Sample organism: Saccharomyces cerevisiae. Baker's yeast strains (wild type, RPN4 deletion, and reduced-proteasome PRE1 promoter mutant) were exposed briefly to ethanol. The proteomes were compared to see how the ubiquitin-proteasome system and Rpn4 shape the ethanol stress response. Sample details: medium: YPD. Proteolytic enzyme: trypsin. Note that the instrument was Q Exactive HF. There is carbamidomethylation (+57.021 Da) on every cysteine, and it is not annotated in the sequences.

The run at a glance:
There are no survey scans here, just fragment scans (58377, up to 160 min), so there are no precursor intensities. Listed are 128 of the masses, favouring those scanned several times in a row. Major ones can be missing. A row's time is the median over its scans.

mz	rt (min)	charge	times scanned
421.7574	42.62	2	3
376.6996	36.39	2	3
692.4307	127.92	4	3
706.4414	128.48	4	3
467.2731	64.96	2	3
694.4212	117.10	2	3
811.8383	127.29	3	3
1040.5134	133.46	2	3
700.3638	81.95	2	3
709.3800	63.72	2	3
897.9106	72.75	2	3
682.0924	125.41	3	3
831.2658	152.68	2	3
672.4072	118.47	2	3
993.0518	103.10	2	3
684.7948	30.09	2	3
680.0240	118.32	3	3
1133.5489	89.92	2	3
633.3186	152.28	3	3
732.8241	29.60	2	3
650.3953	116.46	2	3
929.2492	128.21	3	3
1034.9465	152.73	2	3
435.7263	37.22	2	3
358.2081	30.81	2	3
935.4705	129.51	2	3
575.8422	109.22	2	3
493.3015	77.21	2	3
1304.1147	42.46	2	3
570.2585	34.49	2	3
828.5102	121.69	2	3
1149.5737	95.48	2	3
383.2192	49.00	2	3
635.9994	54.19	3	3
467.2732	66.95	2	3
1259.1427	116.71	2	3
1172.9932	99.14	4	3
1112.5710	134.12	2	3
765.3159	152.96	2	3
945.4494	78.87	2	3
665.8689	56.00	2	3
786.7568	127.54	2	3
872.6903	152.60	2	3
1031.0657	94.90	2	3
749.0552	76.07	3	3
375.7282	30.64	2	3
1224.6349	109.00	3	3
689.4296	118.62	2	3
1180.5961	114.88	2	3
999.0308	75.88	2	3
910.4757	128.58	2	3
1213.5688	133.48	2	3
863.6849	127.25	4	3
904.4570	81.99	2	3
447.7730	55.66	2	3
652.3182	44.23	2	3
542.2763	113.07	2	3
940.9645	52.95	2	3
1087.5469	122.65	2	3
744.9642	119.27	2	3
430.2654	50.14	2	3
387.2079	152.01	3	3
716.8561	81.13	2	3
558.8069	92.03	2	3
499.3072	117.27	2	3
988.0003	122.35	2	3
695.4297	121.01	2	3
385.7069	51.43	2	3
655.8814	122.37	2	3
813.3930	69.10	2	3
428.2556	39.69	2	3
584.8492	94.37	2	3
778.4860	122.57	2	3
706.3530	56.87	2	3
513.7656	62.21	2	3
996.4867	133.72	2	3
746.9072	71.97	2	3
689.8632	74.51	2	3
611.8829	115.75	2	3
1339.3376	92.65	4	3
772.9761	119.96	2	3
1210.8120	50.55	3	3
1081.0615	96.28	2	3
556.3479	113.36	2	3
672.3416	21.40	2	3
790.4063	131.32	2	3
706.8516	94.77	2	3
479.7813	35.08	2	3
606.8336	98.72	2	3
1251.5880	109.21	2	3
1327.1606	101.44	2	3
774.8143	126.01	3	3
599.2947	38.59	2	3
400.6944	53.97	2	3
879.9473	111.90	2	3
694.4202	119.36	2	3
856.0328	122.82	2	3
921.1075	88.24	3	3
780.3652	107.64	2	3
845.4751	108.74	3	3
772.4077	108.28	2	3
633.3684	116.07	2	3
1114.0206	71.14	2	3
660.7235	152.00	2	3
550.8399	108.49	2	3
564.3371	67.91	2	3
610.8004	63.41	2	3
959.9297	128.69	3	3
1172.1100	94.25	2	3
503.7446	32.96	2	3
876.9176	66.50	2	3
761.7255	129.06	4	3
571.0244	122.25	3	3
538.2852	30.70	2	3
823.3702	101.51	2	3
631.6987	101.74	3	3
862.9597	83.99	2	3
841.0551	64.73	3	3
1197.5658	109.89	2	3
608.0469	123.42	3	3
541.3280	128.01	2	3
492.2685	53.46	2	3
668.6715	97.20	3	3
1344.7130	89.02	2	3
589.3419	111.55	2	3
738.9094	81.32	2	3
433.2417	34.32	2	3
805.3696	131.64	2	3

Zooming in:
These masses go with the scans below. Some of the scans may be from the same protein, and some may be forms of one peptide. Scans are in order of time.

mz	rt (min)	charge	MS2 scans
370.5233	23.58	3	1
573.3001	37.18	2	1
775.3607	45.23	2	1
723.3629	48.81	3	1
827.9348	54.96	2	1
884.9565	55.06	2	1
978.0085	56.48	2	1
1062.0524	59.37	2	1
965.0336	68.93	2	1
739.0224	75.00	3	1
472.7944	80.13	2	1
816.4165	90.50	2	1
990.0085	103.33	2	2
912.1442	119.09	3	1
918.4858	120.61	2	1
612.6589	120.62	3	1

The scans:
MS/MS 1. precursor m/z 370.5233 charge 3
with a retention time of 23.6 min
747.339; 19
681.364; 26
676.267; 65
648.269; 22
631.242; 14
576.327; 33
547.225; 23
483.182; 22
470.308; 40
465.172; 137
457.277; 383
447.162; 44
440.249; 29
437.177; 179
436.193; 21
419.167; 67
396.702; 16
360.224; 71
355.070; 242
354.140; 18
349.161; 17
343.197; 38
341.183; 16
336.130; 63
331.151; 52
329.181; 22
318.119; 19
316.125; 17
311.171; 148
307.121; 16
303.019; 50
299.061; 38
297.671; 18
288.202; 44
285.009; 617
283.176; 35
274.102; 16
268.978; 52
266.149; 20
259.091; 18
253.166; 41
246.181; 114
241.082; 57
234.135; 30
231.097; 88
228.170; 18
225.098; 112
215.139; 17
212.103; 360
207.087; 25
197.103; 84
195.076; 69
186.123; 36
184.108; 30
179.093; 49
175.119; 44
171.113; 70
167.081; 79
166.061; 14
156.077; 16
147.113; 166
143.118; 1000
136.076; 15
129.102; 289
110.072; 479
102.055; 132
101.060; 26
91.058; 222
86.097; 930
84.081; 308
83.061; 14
ID: GLEESHPNVK
Assignment confidence: 99%
What each peak is:
84.081,imm. K-NH3
86.097,imm. L/I
102.055,imm. E
110.072,imm. H
129.102,y1-H2O+
143.118,a2+
147.113,y1+
171.113,b2+
184.108,internal-PN-CO
197.103,internal-SH-CO
207.087,internal-SH-H2O
212.103,internal-PN
225.098,internal-SH
228.170,y2-H2O+
231.097,internal-EE-CO
241.082,internal-EE-H2O
246.181,y2+
259.091,internal-EE
297.671,y5++
311.171,internal-PNV
336.130,internal-ESH-H2O
343.197,y3-NH3+
349.161,internal-HPN
354.140,internal-ESH
360.224,y3+
396.702,y7-H2O++
436.193,internal-SHPN
440.249,y4-NH3+
457.277,y4+
483.182,internal-EESH
681.364,y6+

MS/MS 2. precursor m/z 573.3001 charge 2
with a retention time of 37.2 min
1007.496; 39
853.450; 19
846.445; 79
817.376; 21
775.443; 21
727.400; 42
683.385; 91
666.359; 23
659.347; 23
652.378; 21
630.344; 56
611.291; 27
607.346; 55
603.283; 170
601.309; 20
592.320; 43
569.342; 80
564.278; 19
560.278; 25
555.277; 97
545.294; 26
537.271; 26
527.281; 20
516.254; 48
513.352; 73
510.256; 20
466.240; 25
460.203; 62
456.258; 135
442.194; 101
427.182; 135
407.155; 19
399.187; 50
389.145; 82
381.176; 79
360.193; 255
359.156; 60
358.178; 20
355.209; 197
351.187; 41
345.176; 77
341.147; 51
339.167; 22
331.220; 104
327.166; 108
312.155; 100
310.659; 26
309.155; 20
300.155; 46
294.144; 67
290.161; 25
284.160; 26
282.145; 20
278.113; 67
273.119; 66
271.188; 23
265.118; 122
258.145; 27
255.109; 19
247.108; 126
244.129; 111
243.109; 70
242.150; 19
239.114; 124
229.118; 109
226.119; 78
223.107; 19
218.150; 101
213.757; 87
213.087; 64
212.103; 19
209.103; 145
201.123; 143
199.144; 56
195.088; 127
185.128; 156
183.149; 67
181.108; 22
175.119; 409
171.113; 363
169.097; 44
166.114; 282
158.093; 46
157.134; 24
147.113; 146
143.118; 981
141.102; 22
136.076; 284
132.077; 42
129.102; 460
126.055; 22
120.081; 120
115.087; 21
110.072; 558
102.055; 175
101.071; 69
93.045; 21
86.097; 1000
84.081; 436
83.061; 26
ID: GLEYNLTHAK
Assignment confidence: 99%
What each peak is:
84.081,imm. K-NH3
86.097,imm. L/I
102.055,imm. E
110.072,imm. H
129.102,y1-H2O+
136.076,imm. Y
143.118,a2+
147.113,y1+
171.113,b2+
201.123,y2-NH3+
218.150,y2+
282.145,b3-H2O+
300.155,b3+
355.209,y3+
389.145,internal-EYN-H2O
407.155,internal-EYN
456.258,y4+
466.240,internal-NLTH
569.342,y5+
666.359,y6-NH3+
683.385,y6+
846.445,y7+

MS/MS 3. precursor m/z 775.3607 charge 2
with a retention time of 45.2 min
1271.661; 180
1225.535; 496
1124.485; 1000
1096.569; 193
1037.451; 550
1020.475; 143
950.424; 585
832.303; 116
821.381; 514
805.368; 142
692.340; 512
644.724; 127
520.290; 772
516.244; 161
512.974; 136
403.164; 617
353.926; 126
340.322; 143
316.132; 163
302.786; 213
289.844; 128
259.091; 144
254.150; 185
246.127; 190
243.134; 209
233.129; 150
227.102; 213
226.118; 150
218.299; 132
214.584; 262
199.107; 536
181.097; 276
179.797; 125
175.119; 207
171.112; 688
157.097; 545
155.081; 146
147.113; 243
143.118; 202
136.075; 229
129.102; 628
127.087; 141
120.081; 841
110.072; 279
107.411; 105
ID: VGAPTSSEEGDITMR
Assignment confidence: 98%
What each peak is:
129.102,a2+
157.097,b2+
171.112,internal-PT-CO
175.119,y1+
181.097,internal-PT-H2O
199.107,internal-PT
226.118,internal-GAP
259.091,internal-EE
520.290,y4+
692.340,y6+
821.381,y7+
950.424,y8+
1037.451,y9+
1124.485,y10+
1225.535,y11+

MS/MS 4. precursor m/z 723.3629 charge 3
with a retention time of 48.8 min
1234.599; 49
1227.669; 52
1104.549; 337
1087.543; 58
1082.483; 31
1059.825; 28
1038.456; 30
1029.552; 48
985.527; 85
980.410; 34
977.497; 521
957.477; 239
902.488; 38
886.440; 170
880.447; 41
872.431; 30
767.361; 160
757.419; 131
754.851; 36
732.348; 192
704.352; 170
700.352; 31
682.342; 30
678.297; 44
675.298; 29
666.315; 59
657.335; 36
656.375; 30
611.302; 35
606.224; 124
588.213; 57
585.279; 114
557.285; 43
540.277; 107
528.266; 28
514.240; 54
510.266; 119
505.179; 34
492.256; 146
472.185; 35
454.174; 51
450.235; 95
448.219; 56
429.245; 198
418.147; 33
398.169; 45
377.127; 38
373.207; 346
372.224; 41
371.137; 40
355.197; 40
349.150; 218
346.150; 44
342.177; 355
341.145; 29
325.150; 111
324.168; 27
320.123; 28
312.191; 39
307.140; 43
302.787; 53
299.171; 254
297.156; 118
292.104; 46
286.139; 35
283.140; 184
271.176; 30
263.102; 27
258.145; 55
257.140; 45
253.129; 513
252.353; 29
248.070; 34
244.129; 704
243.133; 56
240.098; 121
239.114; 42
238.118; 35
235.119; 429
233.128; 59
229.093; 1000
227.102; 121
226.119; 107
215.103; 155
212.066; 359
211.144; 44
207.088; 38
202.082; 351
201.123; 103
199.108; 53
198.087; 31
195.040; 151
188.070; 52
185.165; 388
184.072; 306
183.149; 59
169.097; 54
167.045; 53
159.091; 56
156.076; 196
ID: VDIPNADSENKDITVQGPQK
Assignment confidence: 90%
What each peak is:
215.103,b2+
258.145,y2-NH3+
355.197,y3-NH3+
372.224,y3+
429.245,y4+
540.277,y5-NH3+
656.375,y6+
757.419,y7+
872.431,y16++
977.497,y18++
985.527,y9+
1227.669,y11+

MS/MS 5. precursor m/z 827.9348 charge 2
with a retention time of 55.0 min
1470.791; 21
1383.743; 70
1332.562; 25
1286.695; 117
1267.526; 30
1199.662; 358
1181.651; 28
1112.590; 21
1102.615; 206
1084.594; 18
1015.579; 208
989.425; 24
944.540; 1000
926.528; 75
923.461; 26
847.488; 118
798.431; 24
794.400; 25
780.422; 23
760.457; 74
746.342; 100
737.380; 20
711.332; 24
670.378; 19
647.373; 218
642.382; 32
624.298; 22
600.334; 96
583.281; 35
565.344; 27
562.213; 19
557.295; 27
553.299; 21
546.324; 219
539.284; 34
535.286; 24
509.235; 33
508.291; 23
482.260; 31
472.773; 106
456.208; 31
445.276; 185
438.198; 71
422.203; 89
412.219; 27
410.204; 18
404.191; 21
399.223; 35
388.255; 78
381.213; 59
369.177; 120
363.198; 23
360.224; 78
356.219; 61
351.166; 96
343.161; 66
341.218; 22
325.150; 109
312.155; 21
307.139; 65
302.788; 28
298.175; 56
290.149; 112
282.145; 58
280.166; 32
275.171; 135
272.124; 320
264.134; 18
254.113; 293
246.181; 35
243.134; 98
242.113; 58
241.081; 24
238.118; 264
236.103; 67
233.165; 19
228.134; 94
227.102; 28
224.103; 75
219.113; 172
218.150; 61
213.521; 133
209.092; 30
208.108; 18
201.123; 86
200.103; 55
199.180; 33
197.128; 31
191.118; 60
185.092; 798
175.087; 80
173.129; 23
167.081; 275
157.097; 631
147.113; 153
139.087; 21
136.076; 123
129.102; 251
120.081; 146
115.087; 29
ID: SPSPSPSAPSLTTGLGAK
Assignment confidence: 99%
What each peak is:
129.102,y1-H2O+
147.113,y1+
157.097,a2+
167.081,b2-H2O+
185.092,b2+
201.123,y2-NH3+
218.150,y2+
228.134,internal-GLG
254.113,b3-H2O+
264.134,internal-PSP-H2O
272.124,b3+
275.171,y3+
280.166,internal-PSL-H2O
282.145,internal-PSP
298.175,internal-PSL
343.161,internal-SPSA
351.166,b4-H2O+
369.177,b4+
388.255,y4+
399.223,internal-PSLT
438.198,b5-H2O+
445.276,y5+
456.208,b5+
472.773,y10++
508.291,y11++
546.324,y6+
553.299,internal-PSAPSL
557.295,internal-PSLTTG
600.334,y13++
647.373,y7+
711.332,b8+
760.457,y8+
847.488,y9+
926.528,y10-H2O+
944.540,y10+
1015.579,y11+
1084.594,y12-H2O+
1102.615,y12+
1181.651,y13-H2O+
1199.662,y13+
1286.695,y14+
1383.743,y15+
1470.791,y16+

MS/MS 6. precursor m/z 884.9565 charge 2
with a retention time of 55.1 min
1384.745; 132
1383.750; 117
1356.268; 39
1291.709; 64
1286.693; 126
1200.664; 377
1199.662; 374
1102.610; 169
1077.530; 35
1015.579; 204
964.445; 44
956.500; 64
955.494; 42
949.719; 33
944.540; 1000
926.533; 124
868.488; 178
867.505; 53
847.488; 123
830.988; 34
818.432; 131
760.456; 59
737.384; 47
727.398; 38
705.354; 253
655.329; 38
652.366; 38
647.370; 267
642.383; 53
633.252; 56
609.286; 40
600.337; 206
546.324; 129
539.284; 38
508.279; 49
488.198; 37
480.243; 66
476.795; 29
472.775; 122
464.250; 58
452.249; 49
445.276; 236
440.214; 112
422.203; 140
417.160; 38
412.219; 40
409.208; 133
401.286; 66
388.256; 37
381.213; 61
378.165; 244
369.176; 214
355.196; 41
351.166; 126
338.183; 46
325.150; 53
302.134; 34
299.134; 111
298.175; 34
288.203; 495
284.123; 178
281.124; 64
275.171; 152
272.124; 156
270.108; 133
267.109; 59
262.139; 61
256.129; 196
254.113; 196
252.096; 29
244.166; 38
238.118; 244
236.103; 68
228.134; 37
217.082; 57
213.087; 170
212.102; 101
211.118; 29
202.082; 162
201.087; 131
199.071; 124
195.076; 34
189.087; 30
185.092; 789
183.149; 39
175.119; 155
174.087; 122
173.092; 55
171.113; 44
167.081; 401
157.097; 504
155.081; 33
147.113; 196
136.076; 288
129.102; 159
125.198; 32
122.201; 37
Against scan 5, the neutral mass is about 114.04 Da heavier. The peaks in common include that scan's y10+, y10++, y11+, y12+, y13+, y13++, y14+ and y15+. Shifted by that mass: that scan's b2+ to 299.134 (b3+ here).
ID: NSPSPSPSAPSLTTGLGAK
Assignment confidence: 99%
What each peak is:
129.102,y1-H2O+
147.113,y1+
174.087,a2+
202.082,b2+
228.134,internal-GLG
238.118,internal-PSA-H2O
254.113,internal-SPS-H2O
256.129,internal-PSA
272.124,internal-SPS
275.171,y3+
281.124,b3-H2O+
298.175,internal-PSL
299.134,b3+
369.176,internal-SPSP
388.256,y4+
440.214,internal-PSPSA
445.276,y5+
472.775,y10++
546.324,y6+
600.337,y13++
647.370,y7+
760.456,y8+
847.488,y9+
926.533,y10-H2O+
944.540,y10+
1015.579,y11+
1102.610,y12+
1199.662,y13+
1200.664,y13+ isotope
1286.693,y14+
1383.750,y15+
1384.745,y15+ isotope

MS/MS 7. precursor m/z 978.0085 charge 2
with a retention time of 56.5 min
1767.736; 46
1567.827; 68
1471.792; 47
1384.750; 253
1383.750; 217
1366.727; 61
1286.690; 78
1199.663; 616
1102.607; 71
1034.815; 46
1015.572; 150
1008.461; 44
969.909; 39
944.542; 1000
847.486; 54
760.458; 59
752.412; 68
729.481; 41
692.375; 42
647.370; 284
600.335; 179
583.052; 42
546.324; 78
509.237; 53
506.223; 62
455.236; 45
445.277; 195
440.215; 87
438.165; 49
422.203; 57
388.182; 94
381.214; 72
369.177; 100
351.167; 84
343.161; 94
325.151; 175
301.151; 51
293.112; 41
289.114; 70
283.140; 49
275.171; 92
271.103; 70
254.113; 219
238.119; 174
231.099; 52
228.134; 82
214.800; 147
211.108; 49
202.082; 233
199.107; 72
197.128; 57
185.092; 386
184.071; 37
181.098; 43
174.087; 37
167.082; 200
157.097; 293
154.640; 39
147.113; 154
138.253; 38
Relative to scan 6, the neutral mass is about 186.10 Da heavier. The peaks in common include that scan's y9+, y10+, y11+, y12+, y13+, y13++, y14+ and y15+. Moved by the same mass: that scan's b2+ to 388.182 (b4+ here).
ID: VSNSPSPSPSAPSLTTGLGAK
Assignment confidence: 99%
What each peak is:
147.113,y1+
157.097,internal-SP-CO
167.082,internal-SP-H2O
174.087,internal-SN-CO
184.071,internal-SN-H2O
185.092,internal-SP
202.082,internal-SN
228.134,internal-GLG
271.103,internal-SNS-H2O
275.171,y3+
283.140,b3-H2O+
289.114,internal-SNS
301.151,b3+
343.161,internal-SPSA
369.177,internal-SPSP
388.182,b4+
440.215,internal-PSPSA
445.277,y5+
546.324,y6+
600.335,y13++
647.370,y7+
692.375,y15++
760.458,y8+
847.486,y9+
944.542,y10+
1015.572,y11+
1102.607,y12+
1199.663,y13+
1286.690,y14+
1366.727,y15-NH3+
1383.750,y15+
1384.750,y15+ isotope
1567.827,y17+

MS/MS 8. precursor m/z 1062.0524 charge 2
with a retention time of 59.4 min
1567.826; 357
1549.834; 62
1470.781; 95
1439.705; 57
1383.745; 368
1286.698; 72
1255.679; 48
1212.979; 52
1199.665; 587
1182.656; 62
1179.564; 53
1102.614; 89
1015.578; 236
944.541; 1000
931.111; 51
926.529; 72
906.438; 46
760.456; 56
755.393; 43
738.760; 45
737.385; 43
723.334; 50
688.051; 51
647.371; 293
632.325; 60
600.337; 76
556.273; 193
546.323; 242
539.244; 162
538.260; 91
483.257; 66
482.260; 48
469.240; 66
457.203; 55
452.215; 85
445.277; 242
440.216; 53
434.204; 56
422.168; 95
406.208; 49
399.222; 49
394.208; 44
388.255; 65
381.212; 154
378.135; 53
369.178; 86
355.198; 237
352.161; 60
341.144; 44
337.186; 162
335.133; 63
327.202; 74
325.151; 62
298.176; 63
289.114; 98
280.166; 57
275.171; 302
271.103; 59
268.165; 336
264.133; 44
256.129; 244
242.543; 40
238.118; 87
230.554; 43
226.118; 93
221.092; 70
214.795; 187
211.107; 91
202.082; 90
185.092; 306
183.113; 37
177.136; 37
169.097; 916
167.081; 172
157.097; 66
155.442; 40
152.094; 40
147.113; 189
Against scan 7, the neutral mass is about 168.09 Da heavier. The peaks in common include that scan's y10+, y11+, y12+, y13+, y13++, y14+, y15+ and y17+. Shifted by that mass: scan 7's b3+ to 469.240 (b5+ here), b4+ to 556.273 (b6+ here).
ID: PAVSNSPSPSPSAPSLTTGLGAK
Assignment confidence: 99%
What each peak is:
147.113,y1+
157.097,internal-SP-CO
167.081,internal-SP-H2O
169.097,b2+
185.092,internal-SP
202.082,internal-SN
238.118,internal-PSA-H2O
256.129,internal-PSA
268.165,b3+
271.103,internal-SNS-H2O
275.171,y3+
280.166,internal-PSL-H2O
289.114,internal-SNS
298.176,internal-PSL
327.202,a4+
337.186,b4-H2O+
355.198,b4+
369.178,internal-SPSP
388.255,y4+
399.222,internal-PSLT
440.216,internal-PSPSA
445.277,y5+
452.215,b5-NH3+
469.240,b5+
538.260,b6-H2O+
539.244,b6-NH3+
546.323,y6+
556.273,b6+
600.337,y13++
647.371,y7+
723.334,b8-NH3+
760.456,y8+
906.438,b10-H2O+
926.529,y10-H2O+
944.541,y10+
1015.578,y11+
1102.614,y12+
1179.564,b13+
1199.665,y13+
1286.698,y14+
1383.745,y15+
1470.781,y16+
1549.834,y17-H2O+
1567.826,y17+

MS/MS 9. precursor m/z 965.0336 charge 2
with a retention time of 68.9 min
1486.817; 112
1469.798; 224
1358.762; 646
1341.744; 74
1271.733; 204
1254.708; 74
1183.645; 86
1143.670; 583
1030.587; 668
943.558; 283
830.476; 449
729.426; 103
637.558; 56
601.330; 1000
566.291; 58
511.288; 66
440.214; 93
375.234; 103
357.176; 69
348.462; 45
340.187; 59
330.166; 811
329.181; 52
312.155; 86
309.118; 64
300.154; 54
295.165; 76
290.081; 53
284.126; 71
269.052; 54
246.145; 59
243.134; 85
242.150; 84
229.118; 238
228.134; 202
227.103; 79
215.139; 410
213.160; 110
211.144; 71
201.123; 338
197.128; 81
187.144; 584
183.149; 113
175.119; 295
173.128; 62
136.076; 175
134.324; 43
ID: TLDLQSQLSITKPELSR
Assignment confidence: 99%
What each peak is:
173.128,internal-LS-CO
175.119,y1+
187.144,a2+
197.128,b2-H2O+
201.123,internal-LS
215.139,b2+
227.103,internal-PE
229.118,internal-LD
242.150,internal-LQ
243.134,internal-EL
312.155,b3-H2O+
329.181,internal-LQS
330.166,b3+
340.187,internal-PEL
357.176,internal-DLQ
375.234,y3+
601.330,y5+
729.426,y6+
830.476,y7+
943.558,y8+
1030.587,y9+
1143.670,y10+
1254.708,y11-NH3+
1271.733,y11+
1341.744,y12-NH3+
1358.762,y12+
1469.798,y13-NH3+
1486.817,y13+

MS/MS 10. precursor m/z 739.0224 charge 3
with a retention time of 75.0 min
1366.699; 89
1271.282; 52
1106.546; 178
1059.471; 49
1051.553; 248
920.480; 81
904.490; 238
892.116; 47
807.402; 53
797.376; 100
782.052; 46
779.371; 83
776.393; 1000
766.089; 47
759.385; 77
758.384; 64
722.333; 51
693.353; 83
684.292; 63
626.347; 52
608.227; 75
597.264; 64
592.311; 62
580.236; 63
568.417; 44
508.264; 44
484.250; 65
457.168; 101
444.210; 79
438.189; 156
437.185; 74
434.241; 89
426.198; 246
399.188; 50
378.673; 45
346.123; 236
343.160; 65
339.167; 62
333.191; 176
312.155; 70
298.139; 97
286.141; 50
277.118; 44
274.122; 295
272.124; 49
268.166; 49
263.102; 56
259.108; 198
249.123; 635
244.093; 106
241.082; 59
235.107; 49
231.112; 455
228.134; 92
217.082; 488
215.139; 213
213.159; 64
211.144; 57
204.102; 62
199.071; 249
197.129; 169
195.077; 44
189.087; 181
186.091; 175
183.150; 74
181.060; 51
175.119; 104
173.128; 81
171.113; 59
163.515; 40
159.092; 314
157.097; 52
ID: EFSEEVQDSLFKPSSATWK
Assignment confidence: 99%
What each peak is:
159.092,imm. W
249.123,a2+
259.108,b2-H2O+
272.124,internal-PSS
277.118,b2+
333.191,y2+
343.160,internal-VQD
346.123,internal-SEE
434.241,y3+
444.210,internal-QDSL
592.311,y5+
626.347,y11++
758.384,y7-H2O+
776.393,y7+
904.490,y8+
1051.553,y9+
1366.699,y12+

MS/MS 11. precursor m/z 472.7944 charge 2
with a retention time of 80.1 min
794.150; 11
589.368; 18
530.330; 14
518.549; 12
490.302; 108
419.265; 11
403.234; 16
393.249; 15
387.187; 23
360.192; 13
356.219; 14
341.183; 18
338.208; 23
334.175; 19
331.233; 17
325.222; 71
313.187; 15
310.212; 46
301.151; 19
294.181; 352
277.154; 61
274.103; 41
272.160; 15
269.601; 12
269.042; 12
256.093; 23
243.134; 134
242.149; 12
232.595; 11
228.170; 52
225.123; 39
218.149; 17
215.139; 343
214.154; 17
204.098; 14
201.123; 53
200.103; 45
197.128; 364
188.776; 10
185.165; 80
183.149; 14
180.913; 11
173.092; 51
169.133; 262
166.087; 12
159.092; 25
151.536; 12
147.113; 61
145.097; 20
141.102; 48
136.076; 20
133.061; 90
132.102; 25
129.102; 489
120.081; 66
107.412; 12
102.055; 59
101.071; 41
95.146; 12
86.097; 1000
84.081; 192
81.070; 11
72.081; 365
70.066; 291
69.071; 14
ID: ELIVPVKF
Assignment confidence: 99%
What each peak is:
70.066,imm. P
72.081,imm. V
84.081,imm. K-NH3
86.097,imm. L/I
102.055,a1+
120.081,imm. F
166.087,y1+
169.133,internal-VP-CO
197.128,internal-VP
215.139,a2+
225.123,b2-H2O+
228.170,internal-VK
243.134,b2+
277.154,y2-NH3+
294.181,y2+
310.212,internal-IVP
325.222,internal-PVK
338.208,b3-H2O+
356.219,b3+
393.249,y3+
490.302,y4+
589.368,y5+

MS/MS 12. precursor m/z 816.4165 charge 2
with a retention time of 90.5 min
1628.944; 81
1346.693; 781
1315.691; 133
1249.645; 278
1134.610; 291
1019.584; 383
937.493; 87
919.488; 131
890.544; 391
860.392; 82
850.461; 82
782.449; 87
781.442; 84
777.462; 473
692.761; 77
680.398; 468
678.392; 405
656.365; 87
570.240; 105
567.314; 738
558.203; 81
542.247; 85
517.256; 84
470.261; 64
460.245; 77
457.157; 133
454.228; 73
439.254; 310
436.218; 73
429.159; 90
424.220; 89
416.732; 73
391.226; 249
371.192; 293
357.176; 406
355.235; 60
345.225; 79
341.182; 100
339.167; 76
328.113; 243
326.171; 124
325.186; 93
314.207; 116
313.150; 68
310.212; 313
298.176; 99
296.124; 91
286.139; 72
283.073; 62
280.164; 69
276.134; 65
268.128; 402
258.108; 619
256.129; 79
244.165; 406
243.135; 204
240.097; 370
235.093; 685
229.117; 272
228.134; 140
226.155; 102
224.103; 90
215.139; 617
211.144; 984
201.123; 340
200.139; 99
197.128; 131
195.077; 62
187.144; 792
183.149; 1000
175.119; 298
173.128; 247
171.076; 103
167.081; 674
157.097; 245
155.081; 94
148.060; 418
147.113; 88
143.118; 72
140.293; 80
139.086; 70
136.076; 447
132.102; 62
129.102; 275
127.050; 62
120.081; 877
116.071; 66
ID: PSTPDDELVSFVGLR
Assignment confidence: 99%
What each peak is:
120.081,imm. F
157.097,a2+
167.081,b2-H2O+
175.119,y1+
268.128,b3-H2O+
286.139,b3+
328.113,internal-PDD
345.225,y3+
429.159,internal-TPDD
457.157,internal-PDDE
570.240,internal-PDDEL
678.392,y6+
777.462,y7+
890.544,y8+
1019.584,y9+
1134.610,y10+
1249.645,y11+
1346.693,y12+

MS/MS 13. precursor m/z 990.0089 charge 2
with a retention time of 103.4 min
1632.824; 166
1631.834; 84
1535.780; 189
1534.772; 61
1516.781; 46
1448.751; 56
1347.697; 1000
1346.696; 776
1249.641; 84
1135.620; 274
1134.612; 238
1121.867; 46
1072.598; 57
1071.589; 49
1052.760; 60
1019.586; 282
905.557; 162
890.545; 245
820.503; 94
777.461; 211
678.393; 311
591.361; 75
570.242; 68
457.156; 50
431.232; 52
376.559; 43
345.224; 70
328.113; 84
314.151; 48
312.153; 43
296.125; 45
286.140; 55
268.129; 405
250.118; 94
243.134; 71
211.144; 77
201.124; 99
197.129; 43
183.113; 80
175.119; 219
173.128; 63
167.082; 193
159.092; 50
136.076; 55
Relative to scan 12, the neutral mass is about 347.18 Da heavier. Recurring here: scan 12's y3+, y6+, y7+, y8+, y9+, y10+, y11+ and y12+.
ID: VTFPSTPDDELVSFVGLR
Assignment confidence: 99%
What each peak is:
173.128,a2+
175.119,y1+
183.113,b2-H2O+
201.124,b2+
243.134,internal-EL
268.129,internal-PST-H2O
286.140,internal-PST
328.113,internal-PDD
345.224,y3+
457.156,internal-PDDE
570.242,internal-PDDEL
591.361,y5+
678.393,y6+
777.461,y7+
890.545,y8+
1019.586,y9+
1134.612,y10+
1135.620,y10+ isotope
1249.641,y11+
1346.696,y12+
1347.697,y12+ isotope
1534.772,y14+
1631.834,y15+

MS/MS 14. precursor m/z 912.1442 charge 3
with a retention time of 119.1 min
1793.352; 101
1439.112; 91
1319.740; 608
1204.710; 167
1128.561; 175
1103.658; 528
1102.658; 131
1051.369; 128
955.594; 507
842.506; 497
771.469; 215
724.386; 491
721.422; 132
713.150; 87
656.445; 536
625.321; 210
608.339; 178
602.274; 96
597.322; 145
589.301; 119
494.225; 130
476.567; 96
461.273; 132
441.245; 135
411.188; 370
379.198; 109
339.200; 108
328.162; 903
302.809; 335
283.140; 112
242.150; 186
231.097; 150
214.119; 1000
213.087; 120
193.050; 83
ID: VNNIPPSETLVITDLDYELFGGSIK
Assignment confidence: 90%
What each peak is:
214.119,b2+
328.162,b3+
411.188,internal-PPSE
441.245,b4+
461.273,y5+
608.339,y6+
625.321,internal-PPSETL
721.422,y7+
1128.561,y10+

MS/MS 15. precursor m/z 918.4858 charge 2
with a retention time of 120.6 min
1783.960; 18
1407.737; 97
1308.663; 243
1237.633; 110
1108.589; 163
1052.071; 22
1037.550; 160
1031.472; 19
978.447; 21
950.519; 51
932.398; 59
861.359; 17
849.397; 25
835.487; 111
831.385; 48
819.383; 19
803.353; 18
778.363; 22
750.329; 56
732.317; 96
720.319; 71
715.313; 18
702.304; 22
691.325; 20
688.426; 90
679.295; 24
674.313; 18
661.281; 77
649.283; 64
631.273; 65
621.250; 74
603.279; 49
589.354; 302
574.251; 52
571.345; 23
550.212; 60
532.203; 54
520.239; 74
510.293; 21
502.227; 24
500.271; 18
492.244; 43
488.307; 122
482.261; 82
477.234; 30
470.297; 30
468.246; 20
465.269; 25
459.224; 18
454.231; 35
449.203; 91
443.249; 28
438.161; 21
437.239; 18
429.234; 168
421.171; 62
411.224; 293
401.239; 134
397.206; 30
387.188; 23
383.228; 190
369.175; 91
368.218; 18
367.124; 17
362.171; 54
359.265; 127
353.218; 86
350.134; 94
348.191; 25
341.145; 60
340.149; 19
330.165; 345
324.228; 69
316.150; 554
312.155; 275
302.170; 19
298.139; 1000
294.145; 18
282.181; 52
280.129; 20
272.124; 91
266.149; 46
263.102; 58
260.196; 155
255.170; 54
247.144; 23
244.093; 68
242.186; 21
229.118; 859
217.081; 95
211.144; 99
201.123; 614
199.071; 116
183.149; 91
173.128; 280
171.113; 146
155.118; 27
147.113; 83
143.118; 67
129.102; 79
ID: VESIVAEASDFVTEVLK
Assignment confidence: 99%
What each peak is:
129.102,y1-H2O+
143.118,internal-VA-CO
147.113,y1+
171.113,internal-VA
199.071,internal-ES-H2O
201.123,a2+
217.081,internal-ES
229.118,b2+
242.186,y2-H2O+
247.144,internal-FV
260.196,y2+
263.102,internal-DF
272.124,internal-AEA
298.139,b3-H2O+
312.155,internal-ESI-H2O
316.150,b3+
330.165,internal-ESI
348.191,internal-FVT
350.134,internal-SDF
359.265,y3+
362.171,internal-DFV
401.239,a4+
411.224,b4-H2O+
421.171,internal-ASDF
429.234,b4+
443.249,internal-TEVL
449.203,internal-SDFV
470.297,y4-H2O+
477.234,internal-FVTE
488.307,y4+
510.293,b5-H2O+
571.345,y5-H2O+
589.354,y5+
688.426,y6+
835.487,y7+
950.519,y8+
1037.550,y9+
1108.589,y10+
1237.633,y11+
1308.663,y12+
1407.737,y13+

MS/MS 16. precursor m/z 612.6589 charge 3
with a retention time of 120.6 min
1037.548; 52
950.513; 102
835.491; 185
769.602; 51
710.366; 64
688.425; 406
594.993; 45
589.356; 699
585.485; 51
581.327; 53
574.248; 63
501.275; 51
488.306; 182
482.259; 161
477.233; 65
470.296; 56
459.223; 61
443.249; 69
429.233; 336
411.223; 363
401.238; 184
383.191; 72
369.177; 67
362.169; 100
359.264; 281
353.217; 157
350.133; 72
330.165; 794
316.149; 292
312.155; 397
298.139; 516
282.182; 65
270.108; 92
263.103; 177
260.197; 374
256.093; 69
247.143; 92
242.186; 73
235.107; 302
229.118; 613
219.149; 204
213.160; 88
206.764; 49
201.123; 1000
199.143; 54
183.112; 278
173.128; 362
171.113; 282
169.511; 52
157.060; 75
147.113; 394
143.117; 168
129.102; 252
Same neutral mass as scan 15, at another charge and at about the same time. Recurring here: scan 15's y2+, y3+, y4+, y5+, y6+, y7+, y8+ and y9+.
ID: VESIVAEASDFVTEVLK
Assignment confidence: 99%
What each peak is:
129.102,y1-H2O+
143.117,internal-VA-CO
147.113,y1+
171.113,internal-VA
201.123,a2+
213.160,internal-IV
219.149,internal-FV-CO
229.118,b2+
235.107,internal-DF-CO
242.186,y2-H2O+
247.143,internal-FV
260.197,y2+
263.103,internal-DF
298.139,b3-H2O+
312.155,internal-ESI-H2O
316.149,b3+
330.165,internal-ESI
350.133,internal-SDF
359.264,y3+
362.169,internal-DFV
401.238,a4+
411.223,b4-H2O+
429.233,b4+
443.249,internal-TEVL
470.296,y4-H2O+
477.233,internal-FVTE
488.306,y4+
581.327,b6-H2O+
589.356,y5+
688.425,y6+
710.366,b7-H2O+
835.491,y7+
950.513,y8+
1037.548,y9+

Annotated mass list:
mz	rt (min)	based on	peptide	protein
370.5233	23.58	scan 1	GLEESHPNVK	SCP160
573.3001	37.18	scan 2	GLEYNLTHAK	SCP160
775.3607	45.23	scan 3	VGAPTSSEEGDITMR	SCP160
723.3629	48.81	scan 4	VDIPNADSENKDITVQGPQK	SCP160
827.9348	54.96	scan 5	SPSPSPSAPSLTTGLGAK	SCP160
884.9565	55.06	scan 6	NSPSPSPSAPSLTTGLGAK	SCP160
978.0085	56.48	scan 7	VSNSPSPSPSAPSLTTGLGAK	SCP160
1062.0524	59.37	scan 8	PAVSNSPSPSPSAPSLTTGLGAK	SCP160
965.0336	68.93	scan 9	TLDLQSQLSITKPELSR	SCP160
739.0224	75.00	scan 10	EFSEEVQDSLFKPSSATWK	SCP160
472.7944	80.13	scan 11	ELIVPVKF	SCP160
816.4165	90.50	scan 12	PSTPDDELVSFVGLR	SCP160
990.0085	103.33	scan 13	VTFPSTPDDELVSFVGLR	SCP160
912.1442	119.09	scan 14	VNNIPPSETLVITDLDYELFGGSIK	SCP160
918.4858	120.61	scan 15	VESIVAEASDFVTEVLK	SCP160
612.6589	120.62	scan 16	VESIVAEASDFVTEVLK	SCP160

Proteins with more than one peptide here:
- Scans 1, 2, 3, 4, 5, 6, 7, 8, 9, 10, 11, 12, 13, 14, 15 and 16: 15 peptides of Protein SCP160 (SCP160, P06105). These scans cover residues 80-102, 114-130, 355-372, 422-431, 471-495, 565-583, 690-699, 716-723, 851-867, 901-920 and 1085-1099 of its 1222 residues.